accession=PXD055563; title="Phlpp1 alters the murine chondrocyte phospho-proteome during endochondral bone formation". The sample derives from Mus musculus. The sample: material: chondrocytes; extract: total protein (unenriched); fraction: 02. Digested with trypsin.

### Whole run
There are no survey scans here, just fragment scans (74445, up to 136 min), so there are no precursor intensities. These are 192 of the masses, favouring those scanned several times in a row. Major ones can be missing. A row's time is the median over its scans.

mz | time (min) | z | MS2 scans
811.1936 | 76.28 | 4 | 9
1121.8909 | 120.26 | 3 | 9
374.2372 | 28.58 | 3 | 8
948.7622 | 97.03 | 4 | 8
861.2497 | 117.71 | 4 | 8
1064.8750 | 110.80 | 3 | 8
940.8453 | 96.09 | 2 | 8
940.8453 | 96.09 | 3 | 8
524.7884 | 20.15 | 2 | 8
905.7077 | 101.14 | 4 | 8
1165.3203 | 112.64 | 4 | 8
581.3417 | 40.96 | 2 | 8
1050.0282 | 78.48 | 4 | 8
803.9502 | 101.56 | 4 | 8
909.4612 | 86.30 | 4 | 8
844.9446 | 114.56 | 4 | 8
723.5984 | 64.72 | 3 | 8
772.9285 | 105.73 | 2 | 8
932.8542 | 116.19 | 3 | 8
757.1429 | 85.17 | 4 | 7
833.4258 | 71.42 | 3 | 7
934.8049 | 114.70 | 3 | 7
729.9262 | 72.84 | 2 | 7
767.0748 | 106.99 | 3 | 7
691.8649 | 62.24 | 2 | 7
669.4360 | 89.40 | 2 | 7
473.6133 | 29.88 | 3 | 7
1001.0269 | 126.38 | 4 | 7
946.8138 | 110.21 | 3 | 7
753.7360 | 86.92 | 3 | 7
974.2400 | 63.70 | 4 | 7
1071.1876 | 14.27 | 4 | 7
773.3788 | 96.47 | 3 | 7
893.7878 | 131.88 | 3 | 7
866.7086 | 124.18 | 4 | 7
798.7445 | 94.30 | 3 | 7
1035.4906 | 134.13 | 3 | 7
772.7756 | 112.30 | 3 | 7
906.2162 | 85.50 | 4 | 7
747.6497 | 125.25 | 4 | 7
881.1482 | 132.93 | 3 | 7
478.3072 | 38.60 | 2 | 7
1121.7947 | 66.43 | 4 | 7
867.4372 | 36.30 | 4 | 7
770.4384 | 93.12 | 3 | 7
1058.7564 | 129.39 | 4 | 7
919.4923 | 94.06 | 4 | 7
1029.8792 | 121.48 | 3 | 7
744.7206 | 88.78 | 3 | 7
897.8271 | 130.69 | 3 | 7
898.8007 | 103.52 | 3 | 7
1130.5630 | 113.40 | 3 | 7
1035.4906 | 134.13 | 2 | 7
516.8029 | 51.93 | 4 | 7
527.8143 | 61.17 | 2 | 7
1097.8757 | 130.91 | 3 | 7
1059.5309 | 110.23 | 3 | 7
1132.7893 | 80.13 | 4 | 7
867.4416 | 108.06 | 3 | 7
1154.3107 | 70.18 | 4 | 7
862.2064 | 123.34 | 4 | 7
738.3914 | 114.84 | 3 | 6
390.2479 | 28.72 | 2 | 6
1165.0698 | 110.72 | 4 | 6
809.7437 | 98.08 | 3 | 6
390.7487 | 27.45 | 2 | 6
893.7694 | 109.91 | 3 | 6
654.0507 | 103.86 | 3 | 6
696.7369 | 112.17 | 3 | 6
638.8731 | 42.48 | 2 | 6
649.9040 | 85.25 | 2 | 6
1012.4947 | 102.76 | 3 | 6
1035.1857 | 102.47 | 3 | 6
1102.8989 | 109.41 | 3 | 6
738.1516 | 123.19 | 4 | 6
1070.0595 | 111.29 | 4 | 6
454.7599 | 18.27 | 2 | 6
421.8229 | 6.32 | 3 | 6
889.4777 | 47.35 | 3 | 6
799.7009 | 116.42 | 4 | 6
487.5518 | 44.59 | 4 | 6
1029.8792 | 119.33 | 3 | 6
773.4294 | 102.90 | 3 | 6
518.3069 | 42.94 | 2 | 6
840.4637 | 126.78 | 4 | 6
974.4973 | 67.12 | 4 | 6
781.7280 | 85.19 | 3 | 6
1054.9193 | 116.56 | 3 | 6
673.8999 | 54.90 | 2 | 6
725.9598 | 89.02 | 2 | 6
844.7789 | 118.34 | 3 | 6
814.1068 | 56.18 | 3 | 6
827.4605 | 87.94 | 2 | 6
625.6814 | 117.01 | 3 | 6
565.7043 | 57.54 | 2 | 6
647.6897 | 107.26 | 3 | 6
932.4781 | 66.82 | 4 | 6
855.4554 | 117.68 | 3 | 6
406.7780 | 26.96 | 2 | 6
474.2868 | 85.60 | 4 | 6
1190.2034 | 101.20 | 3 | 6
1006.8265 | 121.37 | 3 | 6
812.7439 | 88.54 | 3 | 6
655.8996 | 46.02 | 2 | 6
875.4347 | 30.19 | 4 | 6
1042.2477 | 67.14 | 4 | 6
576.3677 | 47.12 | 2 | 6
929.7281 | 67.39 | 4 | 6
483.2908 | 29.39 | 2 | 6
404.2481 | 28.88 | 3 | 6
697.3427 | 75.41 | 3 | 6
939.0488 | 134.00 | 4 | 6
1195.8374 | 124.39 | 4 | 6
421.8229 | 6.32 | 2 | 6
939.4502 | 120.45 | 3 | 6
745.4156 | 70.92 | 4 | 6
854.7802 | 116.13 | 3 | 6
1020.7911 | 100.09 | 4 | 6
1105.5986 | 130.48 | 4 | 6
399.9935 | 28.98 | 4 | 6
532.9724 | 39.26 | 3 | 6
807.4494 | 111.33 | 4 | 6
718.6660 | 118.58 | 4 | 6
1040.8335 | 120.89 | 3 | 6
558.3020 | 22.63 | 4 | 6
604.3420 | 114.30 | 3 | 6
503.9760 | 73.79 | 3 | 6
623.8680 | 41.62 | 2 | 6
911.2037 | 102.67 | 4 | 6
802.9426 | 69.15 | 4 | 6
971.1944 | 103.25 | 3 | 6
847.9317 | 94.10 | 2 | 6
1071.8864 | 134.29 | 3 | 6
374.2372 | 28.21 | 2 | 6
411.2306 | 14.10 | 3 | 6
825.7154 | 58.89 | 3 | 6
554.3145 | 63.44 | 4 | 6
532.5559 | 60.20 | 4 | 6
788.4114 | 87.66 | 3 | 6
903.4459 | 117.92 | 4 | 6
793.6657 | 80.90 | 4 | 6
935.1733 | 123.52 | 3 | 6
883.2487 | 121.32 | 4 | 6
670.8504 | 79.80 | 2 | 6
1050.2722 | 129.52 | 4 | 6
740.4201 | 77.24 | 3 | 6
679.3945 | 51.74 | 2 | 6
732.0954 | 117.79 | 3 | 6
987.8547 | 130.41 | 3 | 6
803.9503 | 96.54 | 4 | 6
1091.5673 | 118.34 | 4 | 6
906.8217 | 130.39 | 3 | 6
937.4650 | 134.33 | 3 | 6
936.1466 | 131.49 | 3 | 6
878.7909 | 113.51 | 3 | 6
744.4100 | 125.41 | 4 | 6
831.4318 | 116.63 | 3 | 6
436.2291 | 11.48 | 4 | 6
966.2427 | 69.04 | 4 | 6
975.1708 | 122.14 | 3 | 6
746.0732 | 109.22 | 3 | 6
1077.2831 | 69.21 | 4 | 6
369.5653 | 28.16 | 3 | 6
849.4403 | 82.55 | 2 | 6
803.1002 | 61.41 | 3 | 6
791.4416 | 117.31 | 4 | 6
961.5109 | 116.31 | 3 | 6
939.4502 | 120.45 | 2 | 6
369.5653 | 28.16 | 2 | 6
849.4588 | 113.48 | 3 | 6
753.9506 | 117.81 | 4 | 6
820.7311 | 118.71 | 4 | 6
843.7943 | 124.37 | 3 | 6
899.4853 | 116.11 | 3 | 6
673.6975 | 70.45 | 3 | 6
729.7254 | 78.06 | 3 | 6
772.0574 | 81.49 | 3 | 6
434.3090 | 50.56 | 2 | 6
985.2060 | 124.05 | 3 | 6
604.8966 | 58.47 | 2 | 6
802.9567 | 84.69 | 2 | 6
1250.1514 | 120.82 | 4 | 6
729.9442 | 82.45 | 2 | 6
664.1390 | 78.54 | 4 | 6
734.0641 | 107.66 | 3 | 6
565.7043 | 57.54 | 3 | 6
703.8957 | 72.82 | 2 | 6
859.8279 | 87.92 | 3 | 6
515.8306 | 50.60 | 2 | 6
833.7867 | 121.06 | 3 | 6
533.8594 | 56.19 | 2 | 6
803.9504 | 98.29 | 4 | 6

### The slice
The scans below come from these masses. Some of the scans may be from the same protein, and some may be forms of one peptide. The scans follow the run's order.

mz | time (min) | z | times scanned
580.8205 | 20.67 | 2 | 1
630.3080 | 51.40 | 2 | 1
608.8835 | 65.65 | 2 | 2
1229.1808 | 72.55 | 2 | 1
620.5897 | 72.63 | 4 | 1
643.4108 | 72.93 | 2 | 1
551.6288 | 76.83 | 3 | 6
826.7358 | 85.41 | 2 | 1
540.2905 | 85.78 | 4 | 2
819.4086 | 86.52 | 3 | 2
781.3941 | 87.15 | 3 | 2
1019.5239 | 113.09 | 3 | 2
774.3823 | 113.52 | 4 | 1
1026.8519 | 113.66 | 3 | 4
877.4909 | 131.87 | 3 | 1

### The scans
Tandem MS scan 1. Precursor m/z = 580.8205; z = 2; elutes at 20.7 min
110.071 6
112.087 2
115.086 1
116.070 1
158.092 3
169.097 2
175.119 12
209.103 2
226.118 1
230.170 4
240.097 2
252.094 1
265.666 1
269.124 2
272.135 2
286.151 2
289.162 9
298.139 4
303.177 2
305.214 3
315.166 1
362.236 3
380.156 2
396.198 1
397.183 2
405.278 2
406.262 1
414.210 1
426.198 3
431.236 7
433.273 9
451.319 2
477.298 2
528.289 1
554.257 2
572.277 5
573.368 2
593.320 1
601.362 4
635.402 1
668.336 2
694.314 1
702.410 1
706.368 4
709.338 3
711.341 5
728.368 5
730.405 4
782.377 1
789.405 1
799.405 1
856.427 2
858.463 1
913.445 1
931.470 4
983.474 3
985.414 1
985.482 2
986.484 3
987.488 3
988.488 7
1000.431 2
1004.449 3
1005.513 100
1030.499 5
Identified fragments:
* 175.119 = y1 +R
* 303.177 = y2 +Q
* 431.236 = y3 +Q
* 728.368 = y6 +PAE
* 799.405 = y7 +A
* 362.236 = b1 +(tmtpro)-G
* 433.273 = b2 +A
* 601.362 = b4 +PA
* 730.405 = b5 +E
* 858.463 = b6 +Q
* 158.092 = y1-17
* 286.151 = y2-17
* 414.210 = y3-17
* 711.341 = y6-17
* 782.377 = y7-17
* 405.278 = a2
* 573.368 = a4
* 702.410 = a5
* 298.139 = internal-PAE
* 426.198 = internal-PAEQ
* 554.257 = internal-PAEQQ
* 112.087 = R-17 immonium
* 305.214 = cleaved tag
Potential peptides:
* (tmtpro)-GAPAEQQR [0.99]
Protein: RUN domain-containing protein 1 (Rundc1, Q0VDN7)

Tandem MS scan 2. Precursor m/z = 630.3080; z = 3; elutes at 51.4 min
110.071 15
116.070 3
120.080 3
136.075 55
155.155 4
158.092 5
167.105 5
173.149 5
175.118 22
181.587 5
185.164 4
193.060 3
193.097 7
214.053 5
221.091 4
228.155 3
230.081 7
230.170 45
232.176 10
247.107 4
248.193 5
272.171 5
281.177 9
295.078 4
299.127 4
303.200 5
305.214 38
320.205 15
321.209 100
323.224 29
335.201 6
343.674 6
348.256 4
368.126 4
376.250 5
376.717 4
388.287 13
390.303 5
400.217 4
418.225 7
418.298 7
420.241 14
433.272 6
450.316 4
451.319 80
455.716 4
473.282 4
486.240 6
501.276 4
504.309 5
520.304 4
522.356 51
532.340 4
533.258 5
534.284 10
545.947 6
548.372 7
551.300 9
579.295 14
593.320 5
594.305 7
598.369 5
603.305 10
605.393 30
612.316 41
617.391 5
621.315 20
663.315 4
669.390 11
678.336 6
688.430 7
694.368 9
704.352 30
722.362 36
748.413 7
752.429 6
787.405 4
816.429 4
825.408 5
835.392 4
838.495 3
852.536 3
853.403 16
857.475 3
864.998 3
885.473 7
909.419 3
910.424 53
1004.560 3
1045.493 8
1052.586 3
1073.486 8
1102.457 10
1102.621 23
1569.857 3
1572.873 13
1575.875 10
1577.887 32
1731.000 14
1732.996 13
Identified fragments:
* 451.319 = y1 +K(tmtpro)
* 522.356 = y2 +A
* 669.390 = y3 +M(ox)
* 335.201 = y3^2
* 816.429 = y4 +M(ox)
* 420.241 = b1 +(tmtpro)-D
* 534.284 = b2 +N
* 621.315 = b3 +S
* 722.362 = b4 +T
* 853.403 = b5 +M
* 910.424 = b6 +G
* 1073.486 = b7 +Y
* 605.393 = y3-64
* 303.200 = y3-64^2
* 752.429 = y4-64
* 603.305 = b3-18
* 704.352 = b4-18
* 835.392 = b5-18
* 593.320 = a3
* 694.368 = a4
* 825.408 = a5
* 1045.493 = a7
* 368.126 = internal-GYM(ox)
* 136.075 = Y immonium
* 305.214 = cleaved tag
Potential peptides:
* (tmtpro)-DNSTMGYM(ox)M(ox)AK(tmtpro) [0.99]
Protein: Heat shock protein HSP 90-beta (Hsp90ab1, P11499)

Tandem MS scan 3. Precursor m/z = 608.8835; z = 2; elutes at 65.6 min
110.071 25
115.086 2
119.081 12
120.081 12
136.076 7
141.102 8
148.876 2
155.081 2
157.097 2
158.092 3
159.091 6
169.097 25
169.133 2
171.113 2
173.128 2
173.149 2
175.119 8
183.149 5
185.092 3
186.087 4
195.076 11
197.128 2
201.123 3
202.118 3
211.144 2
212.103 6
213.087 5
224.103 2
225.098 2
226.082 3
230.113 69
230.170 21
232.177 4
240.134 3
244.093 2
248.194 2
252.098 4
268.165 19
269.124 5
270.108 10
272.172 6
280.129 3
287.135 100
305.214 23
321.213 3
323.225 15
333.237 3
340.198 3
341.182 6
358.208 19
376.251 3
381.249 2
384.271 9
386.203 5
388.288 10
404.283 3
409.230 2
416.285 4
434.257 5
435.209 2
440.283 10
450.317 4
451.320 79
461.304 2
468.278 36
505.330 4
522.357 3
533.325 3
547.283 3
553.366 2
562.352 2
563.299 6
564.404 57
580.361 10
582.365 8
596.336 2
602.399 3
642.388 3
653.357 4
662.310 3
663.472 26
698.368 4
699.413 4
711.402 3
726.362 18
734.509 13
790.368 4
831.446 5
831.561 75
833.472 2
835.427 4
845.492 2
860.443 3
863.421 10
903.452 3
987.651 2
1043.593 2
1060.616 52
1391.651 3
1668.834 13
Identified fragments:
* 451.320 = y1 +K(tmtpro)
* 564.404 = y2 +L
* 663.472 = y3 +V
* 734.509 = y4 +A
* 831.561 = y5 +P
* 416.285 = y5^2
* 987.651 = y7 +GV
* 230.113 = b2 +TQ
* 287.135 = b3 +G
* 386.203 = b4 +V
* 653.357 = b7 +PAV
* 212.103 = b2-18
* 213.087 = b2-17
* 269.124 = b3-18
* 270.108 = b3-17
* 202.118 = a2
* 358.208 = a4
* 141.102 = internal-PA-28
* 157.097 = internal-GV
* 158.092 = internal-QG-28
* 169.097 = internal-PA
* 169.133 = internal-VP-28
* 171.113 = internal-AV
* 186.087 = internal-QG
* 197.128 = internal-VP
* 268.165 = internal-VPA
* 381.249 = internal-PAVL
* 305.214 = cleaved tag
Potential peptides:
* TQGVPAVLK(tmtpro) [0.99]
Protein: Host cell factor 1 (Hcfc1, Q61191)

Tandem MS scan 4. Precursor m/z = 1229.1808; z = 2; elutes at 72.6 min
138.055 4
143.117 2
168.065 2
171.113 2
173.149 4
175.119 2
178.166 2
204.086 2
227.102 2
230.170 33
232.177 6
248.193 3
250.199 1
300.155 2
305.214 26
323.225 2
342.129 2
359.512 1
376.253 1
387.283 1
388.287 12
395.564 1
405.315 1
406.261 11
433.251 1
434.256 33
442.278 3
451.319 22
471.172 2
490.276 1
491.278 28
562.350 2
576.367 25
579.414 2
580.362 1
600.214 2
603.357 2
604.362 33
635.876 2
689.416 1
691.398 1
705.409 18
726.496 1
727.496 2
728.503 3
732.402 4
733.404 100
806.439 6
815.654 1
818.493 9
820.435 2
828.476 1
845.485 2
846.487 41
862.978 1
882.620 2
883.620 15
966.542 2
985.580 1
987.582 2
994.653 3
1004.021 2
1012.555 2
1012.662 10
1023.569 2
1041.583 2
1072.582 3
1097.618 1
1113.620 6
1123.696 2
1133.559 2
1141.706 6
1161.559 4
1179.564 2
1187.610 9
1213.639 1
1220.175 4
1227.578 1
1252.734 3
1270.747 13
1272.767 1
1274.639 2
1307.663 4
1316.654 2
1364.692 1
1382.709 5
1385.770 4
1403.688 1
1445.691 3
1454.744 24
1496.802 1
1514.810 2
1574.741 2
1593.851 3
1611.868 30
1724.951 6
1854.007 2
Identified fragments:
* 451.319 = y1 +K(tmtpro)
* 883.620 = y2 +K(tmtpro)
* 1012.662 = y3 +E
* 1141.706 = y4 +E
* 1270.747 = y5 +E
* 1385.770 = y6 +D
* 1514.810 = y7 +E
* 1611.868 = y8 +P
* 806.439 = y8^2
* 1724.951 = y9 +L
* 862.978 = y9^2
* 1854.007 = y10 +E
* 1012.555 = y12^2 +GL
* 434.256 = b1 +(tmtpro)-E
* 491.278 = b2 +G
* 604.362 = b3 +L
* 733.404 = b4 +E
* 846.487 = b5 +L
* 1072.582 = b7 +PE
* 1187.610 = b8 +D
* 1316.654 = b9 +E
* 1445.691 = b10 +E
* 1574.741 = b11 +E
* 1004.021 = b12^2 +K(tmtpro)
* 994.653 = y3-18
* 1123.696 = y4-18
* 1252.734 = y5-18
* 1496.802 = y7-18
* 1593.851 = y8-18
* 828.476 = b5-18
* 406.261 = a1
* 576.367 = a3
* 705.409 = a4
* 818.493 = a5
* 1220.175 = precursor-18^2
* 143.117 = internal-GL-28
* 171.113 = internal-GL
* 227.102 = internal-PE
* 300.155 = internal-GLE
* 342.129 = internal-PED
* 471.172 = internal-PEDE
* 562.350 = internal-EK(tmtpro)
* 600.214 = internal-PEDEE
* 820.435 = internal-EEEK(tmtpro)
* 305.214 = cleaved tag
Potential peptides:
* (tmtpro)-EGLELPEDEEEK(tmtpro)K(tmtpro) [0.99]
Protein: Heat shock protein HSP 90-beta (Hsp90ab1, P11499) (or a close relative)

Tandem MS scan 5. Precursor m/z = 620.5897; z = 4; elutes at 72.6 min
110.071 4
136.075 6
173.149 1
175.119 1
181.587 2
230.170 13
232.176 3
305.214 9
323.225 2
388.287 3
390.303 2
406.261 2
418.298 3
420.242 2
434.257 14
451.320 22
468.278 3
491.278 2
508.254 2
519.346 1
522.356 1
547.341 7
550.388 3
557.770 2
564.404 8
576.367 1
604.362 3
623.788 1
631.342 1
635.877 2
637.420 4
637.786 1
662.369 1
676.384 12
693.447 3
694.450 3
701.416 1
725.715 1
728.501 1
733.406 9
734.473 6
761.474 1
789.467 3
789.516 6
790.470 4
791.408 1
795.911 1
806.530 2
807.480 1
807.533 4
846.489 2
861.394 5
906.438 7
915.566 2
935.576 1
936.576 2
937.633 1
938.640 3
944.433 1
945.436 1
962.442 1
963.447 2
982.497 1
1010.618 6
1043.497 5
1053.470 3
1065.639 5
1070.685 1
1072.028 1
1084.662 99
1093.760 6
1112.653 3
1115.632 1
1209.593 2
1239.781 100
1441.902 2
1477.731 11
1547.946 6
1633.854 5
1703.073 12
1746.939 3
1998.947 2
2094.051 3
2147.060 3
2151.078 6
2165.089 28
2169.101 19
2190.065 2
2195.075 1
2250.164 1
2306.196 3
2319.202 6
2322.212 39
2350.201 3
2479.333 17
Identified fragments:
* 451.320 = y1 +K(tmtpro)
* 635.877 = y5^2
* 1633.854 = y8 +PE(na)D
* 1746.939 = y9 +L
* 434.257 = b1 +(tmtpro)-E
* 491.278 = b2 +G
* 604.362 = b3 +L
* 733.406 = b4 +E
* 846.489 = b5 +L
* 1209.593 = b8 +PE(na)D
* 406.261 = a1
* 576.367 = a3
* 2479.333 = precursor
* 305.214 = cleaved tag
Potential peptides:
* (tmtpro)-EGLELPEDEEEK(tmtpro)K(tmtpro), carrying a sodium ion in place of a proton (+21.982 Da) at an undetermined site [0.40]
Protein: Heat shock protein HSP 90-beta (Hsp90ab1, P11499) (or a close relative), if the peptide is right

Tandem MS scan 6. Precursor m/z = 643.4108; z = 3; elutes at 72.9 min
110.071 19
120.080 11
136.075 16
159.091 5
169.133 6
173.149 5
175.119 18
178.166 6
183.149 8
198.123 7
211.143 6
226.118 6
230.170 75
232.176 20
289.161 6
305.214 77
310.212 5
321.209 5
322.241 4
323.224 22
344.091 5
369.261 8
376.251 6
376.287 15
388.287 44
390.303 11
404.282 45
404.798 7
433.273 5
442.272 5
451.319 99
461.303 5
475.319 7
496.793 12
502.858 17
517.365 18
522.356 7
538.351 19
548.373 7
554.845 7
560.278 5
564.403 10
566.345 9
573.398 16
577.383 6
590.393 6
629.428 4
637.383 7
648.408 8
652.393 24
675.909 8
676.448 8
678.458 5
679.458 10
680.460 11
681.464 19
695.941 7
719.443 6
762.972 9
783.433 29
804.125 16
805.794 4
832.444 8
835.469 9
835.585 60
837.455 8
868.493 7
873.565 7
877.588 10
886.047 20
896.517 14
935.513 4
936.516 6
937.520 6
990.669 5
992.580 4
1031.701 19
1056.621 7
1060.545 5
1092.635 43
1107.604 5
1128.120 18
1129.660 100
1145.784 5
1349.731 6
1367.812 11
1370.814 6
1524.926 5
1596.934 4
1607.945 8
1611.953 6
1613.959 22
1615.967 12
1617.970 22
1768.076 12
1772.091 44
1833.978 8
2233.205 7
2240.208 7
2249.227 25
Identified fragments:
* 451.319 = y1 +K(tmtpro)
* 538.351 = y2 +S
* 652.393 = y3 +N
* 783.433 = y4 +M
* 896.517 = y5 +L
* 1092.635 = y7 +PV
* 1524.926 = y8 +K(tmtpro)
* 762.972 = y8^2
* 404.282 = b1 +(tmtpro)-V
* 1145.784 = b5
* 573.398 = b5^2
* 695.941 = b7^2 +MN
* 376.287 = a1
* 310.212 = internal-PVL
* 629.428 = internal-K(tmtpro)PV
* 305.214 = cleaved tag
Potential peptides:
* (tmtpro)-VK(tmtpro)PVLMNSK(tmtpro) [0.99]
Protein: Epidermal growth factor receptor substrate 15-like 1 (Eps15l1, Q60902)
Looks chimeric with: (tmtpro)-K(tmtpro)LEELELDEQQRK(tmtpro) [z=4] - y5 992.580, y6 1107.604, y8 1349.731, y12 1833.978

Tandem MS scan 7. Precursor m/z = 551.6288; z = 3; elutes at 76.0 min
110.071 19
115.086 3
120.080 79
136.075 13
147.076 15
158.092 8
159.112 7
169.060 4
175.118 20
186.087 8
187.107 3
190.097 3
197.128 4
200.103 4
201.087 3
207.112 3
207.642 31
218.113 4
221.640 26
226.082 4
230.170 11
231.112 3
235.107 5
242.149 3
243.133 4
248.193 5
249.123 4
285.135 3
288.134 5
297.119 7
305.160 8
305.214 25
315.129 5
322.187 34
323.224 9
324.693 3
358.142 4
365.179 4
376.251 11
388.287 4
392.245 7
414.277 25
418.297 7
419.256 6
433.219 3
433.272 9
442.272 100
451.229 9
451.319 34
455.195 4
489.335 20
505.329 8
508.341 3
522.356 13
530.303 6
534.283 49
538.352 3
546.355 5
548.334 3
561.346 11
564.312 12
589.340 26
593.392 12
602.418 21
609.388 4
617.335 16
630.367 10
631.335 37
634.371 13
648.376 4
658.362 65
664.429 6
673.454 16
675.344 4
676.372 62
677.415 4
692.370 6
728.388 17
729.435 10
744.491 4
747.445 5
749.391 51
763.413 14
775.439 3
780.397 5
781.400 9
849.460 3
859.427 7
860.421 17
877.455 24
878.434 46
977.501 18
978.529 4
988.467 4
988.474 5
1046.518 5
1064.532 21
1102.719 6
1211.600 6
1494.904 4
Identified fragments:
* 175.118 = y1 +R
* 322.187 = y2 +F
* 451.229 = y3 +E
* 564.312 = y4 +L
* 692.370 = y5 +Q
* 749.391 = y6 +G
* 878.434 = y7 +E
* 977.501 = y8 +V
* 1064.532 = y9 +S
* 1211.600 = y10 +F
* 442.272 = b1 +(tmtpro)-H
* 221.640 = b1^2
* 589.340 = b2 +F
* 676.372 = b3 +S
* 775.439 = b4 +V
* 158.092 = y1-17
* 305.160 = y2-17
* 433.219 = y3-18
* 675.344 = y5-17
* 860.421 = y7-18
* 1046.518 = y9-18
* 658.362 = b3-18
* 414.277 = a1
* 561.346 = a2
* 648.376 = a3
* 747.445 = a4
* 159.112 = internal-SV-28
* 186.087 = internal-GQ
* 187.107 = internal-SV
* 207.112 = internal-FS-28
* 235.107 = internal-FS
* 242.149 = internal-QL
* 243.133 = internal-LE
* 297.119 = internal-EGQ-18
* 315.129 = internal-EGQ
* 110.071 = H immonium
* 120.080 = F immonium
* 305.214 = cleaved tag
Potential peptides:
* (tmtpro)-HFSVEGQLEFR [0.99]
Protein: Heat shock protein HSP 90-beta (Hsp90ab1, P11499) (or a close relative)
Looks chimeric with: (tmtpro)-SLEENLAAAK(tmtpro) [z=3] - y1 451.319, b2 505.329, y2 522.356, y3 593.392, b3 634.371, y4 664.429, b4 763.413, b5 877.455

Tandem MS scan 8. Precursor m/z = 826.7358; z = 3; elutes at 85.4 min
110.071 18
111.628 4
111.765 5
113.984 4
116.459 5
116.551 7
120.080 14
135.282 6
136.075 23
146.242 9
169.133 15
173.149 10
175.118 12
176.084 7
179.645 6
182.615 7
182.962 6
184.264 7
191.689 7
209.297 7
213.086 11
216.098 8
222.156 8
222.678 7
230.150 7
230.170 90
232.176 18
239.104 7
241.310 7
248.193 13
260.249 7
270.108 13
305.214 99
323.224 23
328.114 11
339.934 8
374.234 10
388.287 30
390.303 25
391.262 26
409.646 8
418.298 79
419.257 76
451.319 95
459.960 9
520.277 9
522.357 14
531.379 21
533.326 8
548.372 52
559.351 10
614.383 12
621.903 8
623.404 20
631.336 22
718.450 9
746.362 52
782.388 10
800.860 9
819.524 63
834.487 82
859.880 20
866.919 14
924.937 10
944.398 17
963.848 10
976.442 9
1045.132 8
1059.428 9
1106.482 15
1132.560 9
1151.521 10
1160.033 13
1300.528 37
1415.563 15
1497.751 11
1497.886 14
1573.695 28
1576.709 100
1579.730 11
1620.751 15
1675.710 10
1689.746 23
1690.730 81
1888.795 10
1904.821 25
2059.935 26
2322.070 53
Identified fragments:
* 451.319 = y1 +K(tmtpro)
* 614.383 = y2 +Y
* 1132.560 = y6
* 866.919 = y11^2
* 2059.935 = y14 +PDD
* 419.257 = b1 +(tmtpro)-N
* 631.336 = b3 +PD
* 746.362 = b4 +D
* 391.262 = a1
* 120.080 = F immonium
* 136.075 = Y immonium
* 305.214 = cleaved tag
Potential peptides:
* (tmtpro)-NPDDITQEEYGEFYK(tmtpro), carrying a sodium ion in place of a proton (+21.982 Da) at an undetermined site [0.40]
Protein: Heat shock protein HSP 90-beta (Hsp90ab1, P11499), if the peptide is right

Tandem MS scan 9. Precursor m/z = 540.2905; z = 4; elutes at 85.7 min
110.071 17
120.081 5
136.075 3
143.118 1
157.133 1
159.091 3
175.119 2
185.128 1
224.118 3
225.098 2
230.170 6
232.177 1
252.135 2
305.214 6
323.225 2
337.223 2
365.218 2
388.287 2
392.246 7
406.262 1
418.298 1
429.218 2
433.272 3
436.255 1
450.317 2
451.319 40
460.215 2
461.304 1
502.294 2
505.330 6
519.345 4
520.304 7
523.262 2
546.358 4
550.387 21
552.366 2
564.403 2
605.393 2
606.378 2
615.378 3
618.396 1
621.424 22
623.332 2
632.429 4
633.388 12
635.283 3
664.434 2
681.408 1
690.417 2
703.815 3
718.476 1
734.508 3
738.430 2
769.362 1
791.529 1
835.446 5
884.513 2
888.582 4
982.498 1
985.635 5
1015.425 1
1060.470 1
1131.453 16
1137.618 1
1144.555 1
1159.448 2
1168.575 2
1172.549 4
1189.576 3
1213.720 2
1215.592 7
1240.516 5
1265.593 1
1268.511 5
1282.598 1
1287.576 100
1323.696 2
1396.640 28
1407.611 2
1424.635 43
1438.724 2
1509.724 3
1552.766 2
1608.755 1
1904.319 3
Identified fragments:
* 451.319 = y1 +K(tmtpro)
* 550.387 = y2 +V
* 621.424 = y3 +A
* 734.508 = y4 +L
* 1137.618 = y7 +E(na)DH
* 1323.696 = y8 +W
* 1438.724 = y9 +D
* 1552.766 = y10 +N
* 392.246 = b1 +(tmtpro)-S
* 505.330 = b2 +L
* 606.378 = b3 +T
* 835.446 = b5 +ND
* 1172.549 = b7 +WE(na)
* 1287.576 = b8 +D
* 1424.635 = b9 +H
* 769.362 = b10^2 +L
* 1608.755 = b11 +A
* 1407.611 = b9-17
* 703.815 = b9-18^2
* 1144.555 = a7
* 1396.640 = a9
* 157.133 = internal-LA-28
* 185.128 = internal-LA
* 110.071 = H immonium
* 159.091 = W immonium
* 305.214 = cleaved tag
Potential peptides:
* (tmtpro)-SLTNDWEDHLAVK(tmtpro) with a sodium ion in place of a proton (+21.982 Da); the site is not settled [0.90]
Protein: Heat shock protein HSP 90-beta (Hsp90ab1, P11499)

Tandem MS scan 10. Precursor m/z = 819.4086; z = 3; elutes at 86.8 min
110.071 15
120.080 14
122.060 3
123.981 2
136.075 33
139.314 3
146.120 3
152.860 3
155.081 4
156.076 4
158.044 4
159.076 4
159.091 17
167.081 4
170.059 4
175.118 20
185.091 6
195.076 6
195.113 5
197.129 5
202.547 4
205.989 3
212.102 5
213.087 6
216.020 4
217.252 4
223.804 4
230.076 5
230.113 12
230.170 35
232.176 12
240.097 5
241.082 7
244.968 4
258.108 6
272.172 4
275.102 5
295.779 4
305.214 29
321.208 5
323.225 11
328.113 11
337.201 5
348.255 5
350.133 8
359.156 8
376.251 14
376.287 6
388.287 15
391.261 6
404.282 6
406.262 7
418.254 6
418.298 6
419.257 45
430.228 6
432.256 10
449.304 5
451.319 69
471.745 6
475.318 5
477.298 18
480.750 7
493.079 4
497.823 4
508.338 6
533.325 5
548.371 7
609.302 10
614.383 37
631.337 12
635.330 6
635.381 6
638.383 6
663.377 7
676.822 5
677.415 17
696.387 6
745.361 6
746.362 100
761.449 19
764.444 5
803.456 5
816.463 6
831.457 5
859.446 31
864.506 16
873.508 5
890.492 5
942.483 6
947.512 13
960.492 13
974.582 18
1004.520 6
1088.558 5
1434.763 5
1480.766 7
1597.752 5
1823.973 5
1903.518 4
Identified fragments:
* 451.319 = y1 +K(tmtpro)
* 614.383 = y2 +Y
* 761.449 = y3 +F
* 890.492 = y4 +E
* 947.512 = y5 +G
* 419.257 = b1 +(tmtpro)-N
* 631.337 = b3 +PD
* 746.362 = b4 +D
* 859.446 = b5 +I
* 960.492 = b6 +T
* 1088.558 = b7 +Q
* 942.483 = b6-18
* 391.261 = a1
* 831.457 = a5
* 185.091 = internal-PD-28
* 212.102 = internal-TQ-18
* 213.087 = internal-PD
* 230.113 = internal-TQ
* 240.097 = internal-QE-18
* 258.108 = internal-QE
* 328.113 = internal-PDD
* 350.133 = internal-EYG
* 359.156 = internal-TQE
* 120.080 = F immonium
* 136.075 = Y immonium
* 305.214 = cleaved tag
Potential peptides:
* (tmtpro)-NPDDITQEEYGEFYK(tmtpro) [0.99]
Protein: Heat shock protein HSP 90-beta (Hsp90ab1, P11499)
Looks chimeric with: (tmtpro)-ATWPLSPEK(tmtpro) [z=2] - b2 477.298, b3 663.377, y3 677.415, y4 764.444, b5 873.508, y6 974.582

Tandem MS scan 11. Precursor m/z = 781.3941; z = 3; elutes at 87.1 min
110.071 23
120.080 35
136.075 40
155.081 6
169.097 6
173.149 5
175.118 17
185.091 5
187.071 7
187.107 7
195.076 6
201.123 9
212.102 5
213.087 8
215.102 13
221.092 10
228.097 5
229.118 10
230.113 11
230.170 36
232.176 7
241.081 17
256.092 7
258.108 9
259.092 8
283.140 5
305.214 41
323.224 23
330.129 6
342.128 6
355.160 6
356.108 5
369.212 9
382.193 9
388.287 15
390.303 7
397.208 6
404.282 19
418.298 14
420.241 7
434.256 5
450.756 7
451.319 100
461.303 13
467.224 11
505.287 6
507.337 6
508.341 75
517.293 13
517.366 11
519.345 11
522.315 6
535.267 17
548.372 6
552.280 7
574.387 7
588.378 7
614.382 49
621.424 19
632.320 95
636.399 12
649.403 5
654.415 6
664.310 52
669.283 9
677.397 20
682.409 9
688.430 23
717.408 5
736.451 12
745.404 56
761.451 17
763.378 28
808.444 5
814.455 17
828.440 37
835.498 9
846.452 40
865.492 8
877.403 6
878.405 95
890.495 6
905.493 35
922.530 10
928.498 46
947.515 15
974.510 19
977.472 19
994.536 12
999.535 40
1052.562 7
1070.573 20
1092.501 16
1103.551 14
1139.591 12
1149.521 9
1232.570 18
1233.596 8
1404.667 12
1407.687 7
Relative to scan 10, the neutral mass is about 114.04 Da lighter. Recurring here: that scan's y1, y2, y3, y4 and y5. Moved by the same mass: scan 10's b3 to 517.293 (b2 here), b4 to 632.320 (b3 here), b5 to 745.404 (b4 here), b6 to 846.452 (b5 here), b7 to 974.510 (b6 here).
Identified fragments:
* 451.319 = y1 +K(tmtpro)
* 614.382 = y2 +Y
* 761.451 = y3 +F
* 890.495 = y4 +E
* 947.515 = y5 +G
* 517.293 = b2 +(tmtpro)-PD
* 632.320 = b3 +D
* 745.404 = b4 +I
* 846.452 = b5 +T
* 974.510 = b6 +Q
* 1103.551 = b7 +E
* 828.440 = b5-18
* 717.408 = a4
* 120.080 = F immonium
* 136.075 = Y immonium
* 305.214 = cleaved tag
Potential peptides:
* (tmtpro)-PDDITQEEYGEFYK(tmtpro) [0.99]
Protein: Heat shock protein HSP 90-beta (Hsp90ab1, P11499)

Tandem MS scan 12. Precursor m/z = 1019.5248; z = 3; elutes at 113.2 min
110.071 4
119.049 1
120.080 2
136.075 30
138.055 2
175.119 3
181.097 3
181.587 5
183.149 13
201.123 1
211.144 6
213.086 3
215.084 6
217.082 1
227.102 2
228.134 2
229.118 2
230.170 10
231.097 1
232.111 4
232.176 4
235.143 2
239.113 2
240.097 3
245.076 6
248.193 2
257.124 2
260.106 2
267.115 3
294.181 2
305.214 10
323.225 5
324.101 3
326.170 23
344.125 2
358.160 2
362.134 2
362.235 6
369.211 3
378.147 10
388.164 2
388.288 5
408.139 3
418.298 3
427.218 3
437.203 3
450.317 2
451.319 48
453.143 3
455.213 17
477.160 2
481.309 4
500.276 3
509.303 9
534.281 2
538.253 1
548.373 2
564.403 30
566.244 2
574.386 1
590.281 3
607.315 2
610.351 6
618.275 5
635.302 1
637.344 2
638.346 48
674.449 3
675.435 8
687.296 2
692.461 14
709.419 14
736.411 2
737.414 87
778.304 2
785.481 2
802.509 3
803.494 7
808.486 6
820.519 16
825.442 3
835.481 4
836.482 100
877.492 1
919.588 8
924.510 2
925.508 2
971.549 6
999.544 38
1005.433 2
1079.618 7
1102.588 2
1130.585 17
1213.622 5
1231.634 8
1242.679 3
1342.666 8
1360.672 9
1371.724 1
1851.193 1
Identified fragments:
* 451.319 = y1 +K(tmtpro)
* 564.403 = y2 +L
* 692.461 = y3 +Q
* 820.519 = y4 +Q
* 919.588 = y5 +V
* 1079.618 = y6 +C(cam)
* 1242.679 = y7 +Y
* 1371.724 = y8 +E
* 362.235 = b1 +(tmtpro)-G
* 509.303 = b2 +F
* 638.346 = b3 +E
* 737.414 = b4 +V
* 836.482 = b5 +V
* 999.544 = b6 +Y
* 1130.585 = b7 +M
* 1231.634 = b8 +T
* 1360.672 = b9 +E
* 674.449 = y3-18
* 675.435 = y3-17
* 802.509 = y4-18
* 803.494 = y4-17
* 1213.622 = b8-18
* 1342.666 = b9-18
* 481.309 = a2
* 610.351 = a3
* 709.419 = a4
* 808.486 = a5
* 971.549 = a6
* 1102.588 = a7
* 183.149 = internal-PI-28
* 201.123 = internal-EV-28
* 211.144 = internal-PI
* 213.086 = internal-TE-18
* 217.082 = internal-DE-28
* 227.102 = internal-EP
* 228.134 = internal-VQ
* 229.118 = internal-EV
* 231.097 = internal-TE
* 232.111 = internal-C(cam)V-28
* 245.076 = internal-DE
* 257.124 = internal-QQ
* 260.106 = internal-C(cam)V
* 324.101 = internal-YC(cam)
* 326.170 = internal-PID
* 358.160 = internal-IDE
* 388.164 = internal-C(cam)VQ
* 408.139 = internal-DEY
* 453.143 = internal-EYC(cam)
* 455.213 = internal-EPID
* 618.275 = internal-PIDEY
* 778.304 = internal-PIDEYC(cam)
* 120.080 = F immonium
* 136.075 = Y immonium
* 305.214 = cleaved tag
Potential peptides:
* (tmtpro)-GFEVVYMTEPIDEYC(cam)VQQLK(tmtpro) [0.99]
Protein: Heat shock protein HSP 90-beta (Hsp90ab1, P11499)

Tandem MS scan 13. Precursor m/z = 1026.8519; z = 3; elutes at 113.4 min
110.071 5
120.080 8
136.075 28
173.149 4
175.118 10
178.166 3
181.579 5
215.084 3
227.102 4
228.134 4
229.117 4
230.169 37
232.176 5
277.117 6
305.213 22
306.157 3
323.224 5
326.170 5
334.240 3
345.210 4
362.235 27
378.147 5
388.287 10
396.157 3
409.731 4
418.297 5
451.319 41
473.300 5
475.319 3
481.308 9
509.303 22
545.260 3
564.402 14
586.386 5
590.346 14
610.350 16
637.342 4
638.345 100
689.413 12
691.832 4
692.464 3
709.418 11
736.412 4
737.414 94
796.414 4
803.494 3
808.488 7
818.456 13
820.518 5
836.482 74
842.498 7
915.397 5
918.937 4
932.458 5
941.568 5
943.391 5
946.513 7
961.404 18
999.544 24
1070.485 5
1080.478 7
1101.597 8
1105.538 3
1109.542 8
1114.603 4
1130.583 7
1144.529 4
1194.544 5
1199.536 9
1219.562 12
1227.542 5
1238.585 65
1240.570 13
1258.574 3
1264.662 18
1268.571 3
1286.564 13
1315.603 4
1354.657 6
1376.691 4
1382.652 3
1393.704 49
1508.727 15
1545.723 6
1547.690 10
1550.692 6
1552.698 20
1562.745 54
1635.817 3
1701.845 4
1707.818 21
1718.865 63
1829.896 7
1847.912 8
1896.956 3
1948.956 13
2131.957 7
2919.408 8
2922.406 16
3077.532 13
Identified fragments: -
Potential peptides: not identified

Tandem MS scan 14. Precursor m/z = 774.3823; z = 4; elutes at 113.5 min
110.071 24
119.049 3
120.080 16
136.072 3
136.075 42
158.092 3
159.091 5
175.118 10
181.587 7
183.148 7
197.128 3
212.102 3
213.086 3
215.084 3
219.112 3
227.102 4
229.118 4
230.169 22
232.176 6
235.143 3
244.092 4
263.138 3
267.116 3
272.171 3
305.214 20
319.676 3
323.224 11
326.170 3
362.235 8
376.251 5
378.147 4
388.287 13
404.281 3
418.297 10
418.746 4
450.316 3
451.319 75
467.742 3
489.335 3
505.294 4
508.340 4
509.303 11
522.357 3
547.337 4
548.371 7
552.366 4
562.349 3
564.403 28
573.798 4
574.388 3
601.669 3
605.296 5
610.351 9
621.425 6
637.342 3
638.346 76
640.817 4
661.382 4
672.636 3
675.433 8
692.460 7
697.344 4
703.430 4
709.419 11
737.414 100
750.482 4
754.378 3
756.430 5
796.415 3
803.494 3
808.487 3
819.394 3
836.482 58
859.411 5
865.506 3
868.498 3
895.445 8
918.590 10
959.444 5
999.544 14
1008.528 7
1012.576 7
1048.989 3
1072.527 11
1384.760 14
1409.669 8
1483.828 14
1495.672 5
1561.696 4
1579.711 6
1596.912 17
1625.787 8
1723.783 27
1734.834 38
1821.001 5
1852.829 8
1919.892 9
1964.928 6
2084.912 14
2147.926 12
Compared with scan 12, this peptide measures about 37.95 Da heavier. The peaks in common include that scan's b2, b3, b4, b5, b6, y1, y2 and y3.
Identified fragments:
* 451.319 = y1 +K(tmtpro)
* 564.403 = y2 +L
* 692.460 = y3 +Q
* 819.394 = y10^2
* 1734.834 = y11 +P
* 1964.928 = y13 +TE
* 362.235 = b1 +(tmtpro)-G
* 509.303 = b2 +F
* 638.346 = b3 +E
* 737.414 = b4 +V
* 836.482 = b5 +V
* 999.544 = b6 +Y
* 1723.783 = b12
* 1852.829 = b13 +E
* 675.433 = y3-17
* 803.494 = y4-17
* 859.411 = y11-17^2
* 610.351 = a3
* 709.419 = a4
* 808.487 = a5
* 227.102 = internal-EP
* 229.118 = internal-EV
* 235.143 = internal-VY-28
* 263.138 = internal-VY
* 120.080 = F immonium
* 136.075 = Y immonium
* 305.214 = cleaved tag
Potential peptides:
* (tmtpro)-GFEVVYMTEPIDEYC(cam)VQQLK(tmtpro), carrying a calcium ion in place of two protons (+37.947 Da) at an undetermined site [0.90]
Protein: Heat shock protein HSP 90-beta (Hsp90ab1, P11499)

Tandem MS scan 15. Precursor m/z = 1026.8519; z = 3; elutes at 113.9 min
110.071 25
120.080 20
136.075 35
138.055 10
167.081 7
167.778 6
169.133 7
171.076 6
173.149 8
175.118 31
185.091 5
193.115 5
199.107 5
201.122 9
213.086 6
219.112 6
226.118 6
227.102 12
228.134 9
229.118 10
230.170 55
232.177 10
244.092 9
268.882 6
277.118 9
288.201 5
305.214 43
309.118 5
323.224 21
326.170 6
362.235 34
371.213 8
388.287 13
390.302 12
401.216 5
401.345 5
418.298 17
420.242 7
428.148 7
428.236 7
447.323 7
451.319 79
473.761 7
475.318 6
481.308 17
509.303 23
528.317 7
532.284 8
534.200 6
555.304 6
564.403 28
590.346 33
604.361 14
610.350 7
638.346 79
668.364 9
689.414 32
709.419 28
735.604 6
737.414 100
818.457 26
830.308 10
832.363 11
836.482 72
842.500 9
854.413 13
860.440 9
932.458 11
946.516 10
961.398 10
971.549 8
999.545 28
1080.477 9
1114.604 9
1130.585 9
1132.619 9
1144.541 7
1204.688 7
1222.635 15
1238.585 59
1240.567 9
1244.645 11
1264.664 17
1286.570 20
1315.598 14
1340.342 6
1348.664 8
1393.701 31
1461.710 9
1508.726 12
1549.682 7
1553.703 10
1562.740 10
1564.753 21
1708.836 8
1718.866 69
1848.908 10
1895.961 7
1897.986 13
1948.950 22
Identified fragments: -
Potential peptides: no peptide assigned

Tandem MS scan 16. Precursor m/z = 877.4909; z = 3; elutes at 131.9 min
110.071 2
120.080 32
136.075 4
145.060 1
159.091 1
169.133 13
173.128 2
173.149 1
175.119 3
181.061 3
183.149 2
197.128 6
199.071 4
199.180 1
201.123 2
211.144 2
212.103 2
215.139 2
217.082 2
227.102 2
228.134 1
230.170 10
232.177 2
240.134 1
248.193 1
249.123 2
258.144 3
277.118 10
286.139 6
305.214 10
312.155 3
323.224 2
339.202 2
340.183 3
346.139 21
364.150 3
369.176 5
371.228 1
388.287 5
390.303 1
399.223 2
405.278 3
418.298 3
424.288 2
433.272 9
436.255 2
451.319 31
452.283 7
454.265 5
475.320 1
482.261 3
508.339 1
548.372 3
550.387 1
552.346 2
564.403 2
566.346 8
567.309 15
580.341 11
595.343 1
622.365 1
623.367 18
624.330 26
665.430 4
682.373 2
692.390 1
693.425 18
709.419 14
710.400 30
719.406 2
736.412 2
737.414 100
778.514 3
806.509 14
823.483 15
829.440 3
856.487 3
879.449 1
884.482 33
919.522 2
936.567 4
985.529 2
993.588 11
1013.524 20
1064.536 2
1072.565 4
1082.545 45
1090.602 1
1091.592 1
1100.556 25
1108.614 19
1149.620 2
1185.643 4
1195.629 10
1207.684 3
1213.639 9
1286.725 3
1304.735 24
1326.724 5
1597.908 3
Identified fragments:
* 451.319 = y1 +K(tmtpro)
* 566.346 = y2 +D
* 623.367 = y3 +G
* 710.400 = y4 +S
* 823.483 = y5 +L
* 936.567 = y6 +L
* 993.588 = y7 +G
* 1108.614 = y8 +N(deam)
* 1207.684 = y9 +V
* 1304.735 = y10 +P
* 709.419 = y11^2 +L
* 452.283 = b1 +(tmtpro)-F
* 567.309 = b2 +D
* 624.330 = b3 +G
* 737.414 = b4 +I
* 884.482 = b5 +F
* 1013.524 = b6 +E
* 1100.556 = b7 +S
* 1213.639 = b8 +L
* 1326.724 = b9 +L
* 692.390 = y4-18
* 1090.602 = y8-18
* 1091.592 = y8-17
* 595.343 = y9-18^2
* 1286.725 = y10-18
* 719.406 = b4-18
* 1082.545 = b7-18
* 1195.629 = b8-18
* 424.288 = a1
* 856.487 = a5
* 985.529 = a6
* 1072.565 = a7
* 1185.643 = a8
* 145.060 = internal-SG
* 169.133 = internal-PV-28
* 173.128 = internal-SL-28
* 183.149 = internal-LP-28
* 197.128 = internal-PV
* 199.071 = internal-ES-18
* 201.123 = internal-SL
* 211.144 = internal-LP
* 217.082 = internal-ES
* 240.134 = internal-LSG-18
* 249.123 = internal-FE-28
* 258.144 = internal-LSG
* 277.118 = internal-FE
* 286.139 = internal-DGI
* 312.155 = internal-PVN(deam)
* 346.139 = internal-FES-18
* 364.150 = internal-FES
* 369.176 = internal-PVN(deam)G
* 371.228 = internal-GLLS
* 399.223 = internal-N(deam)GLL
* 482.261 = internal-PVN(deam)GL
* 120.080 = F immonium
* 305.214 = cleaved tag
Potential peptides:
* (tmtpro)-FDGIFESLLPVN(deam)GLLSGDK(tmtpro) [0.99]
Protein: Epidermal growth factor receptor substrate 15-like 1 (Eps15l1, Q60902)

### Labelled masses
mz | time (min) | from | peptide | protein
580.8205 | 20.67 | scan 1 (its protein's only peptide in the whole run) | (tmtpro)-GAPAEQQR | Rundc1 (rests on one peptide)
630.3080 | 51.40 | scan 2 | (tmtpro)-DNSTMGYM(ox)M(ox)AK(tmtpro) | Hsp90ab1
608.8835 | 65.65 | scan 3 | TQGVPAVLK(tmtpro) | Hcfc1
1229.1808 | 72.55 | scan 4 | (tmtpro)-EGLELPEDEEEK(tmtpro)K(tmtpro) | Hsp90ab1 (or a close relative)
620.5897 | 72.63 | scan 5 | (tmtpro)-EGLELPEDEEEK(tmtpro)K(tmtpro) with a sodium ion in place of a proton (+21.982 Da); the site is not settled (only a guess) | Hsp90ab1 (or a close relative), if the peptide is right
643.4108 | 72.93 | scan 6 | (tmtpro)-VK(tmtpro)PVLMNSK(tmtpro) | Eps15l1
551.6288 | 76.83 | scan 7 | (tmtpro)-HFSVEGQLEFR | Hsp90ab1 (or a close relative)
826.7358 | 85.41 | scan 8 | (tmtpro)-NPDDITQEEYGEFYK(tmtpro) and a sodium ion in place of a proton (+21.982 Da), position not fixed by the fragments (only a guess) | Hsp90ab1, if the peptide is right
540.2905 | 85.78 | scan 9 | (tmtpro)-SLTNDWEDHLAVK(tmtpro) + a sodium ion in place of a proton (+21.982 Da) (site open) | Hsp90ab1
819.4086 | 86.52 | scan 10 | (tmtpro)-NPDDITQEEYGEFYK(tmtpro) | Hsp90ab1
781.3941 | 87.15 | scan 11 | (tmtpro)-PDDITQEEYGEFYK(tmtpro) | Hsp90ab1
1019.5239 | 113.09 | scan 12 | (tmtpro)-GFEVVYMTEPIDEYC(cam)VQQLK(tmtpro) | Hsp90ab1
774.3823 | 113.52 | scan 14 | (tmtpro)-GFEVVYMTEPIDEYC(cam)VQQLK(tmtpro) with a calcium ion in place of two protons (+37.947 Da); the site is not settled | Hsp90ab1
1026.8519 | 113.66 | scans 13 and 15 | unlabelled | -
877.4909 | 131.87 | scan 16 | (tmtpro)-FDGIFESLLPVN(deam)GLLSGDK(tmtpro) | Eps15l1

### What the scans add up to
- Scans 2, 4, 7, 9, 10, 11, 12 and 14: 7 peptides of Heat shock protein HSP 90-beta (Hsp90ab1, P11499). These scans cover residues 292-330, 507-526, 539-551 and 613-623 of its 724 residues. 2 of the peptides could also come from a close relative. Scans 5 and 8 may belong here too.
- Scans 6 and 16: 2 peptides of Epidermal growth factor receptor substrate 15-like 1 (Eps15l1, Q60902). These scans cover residues 131-158 of its 907 residues.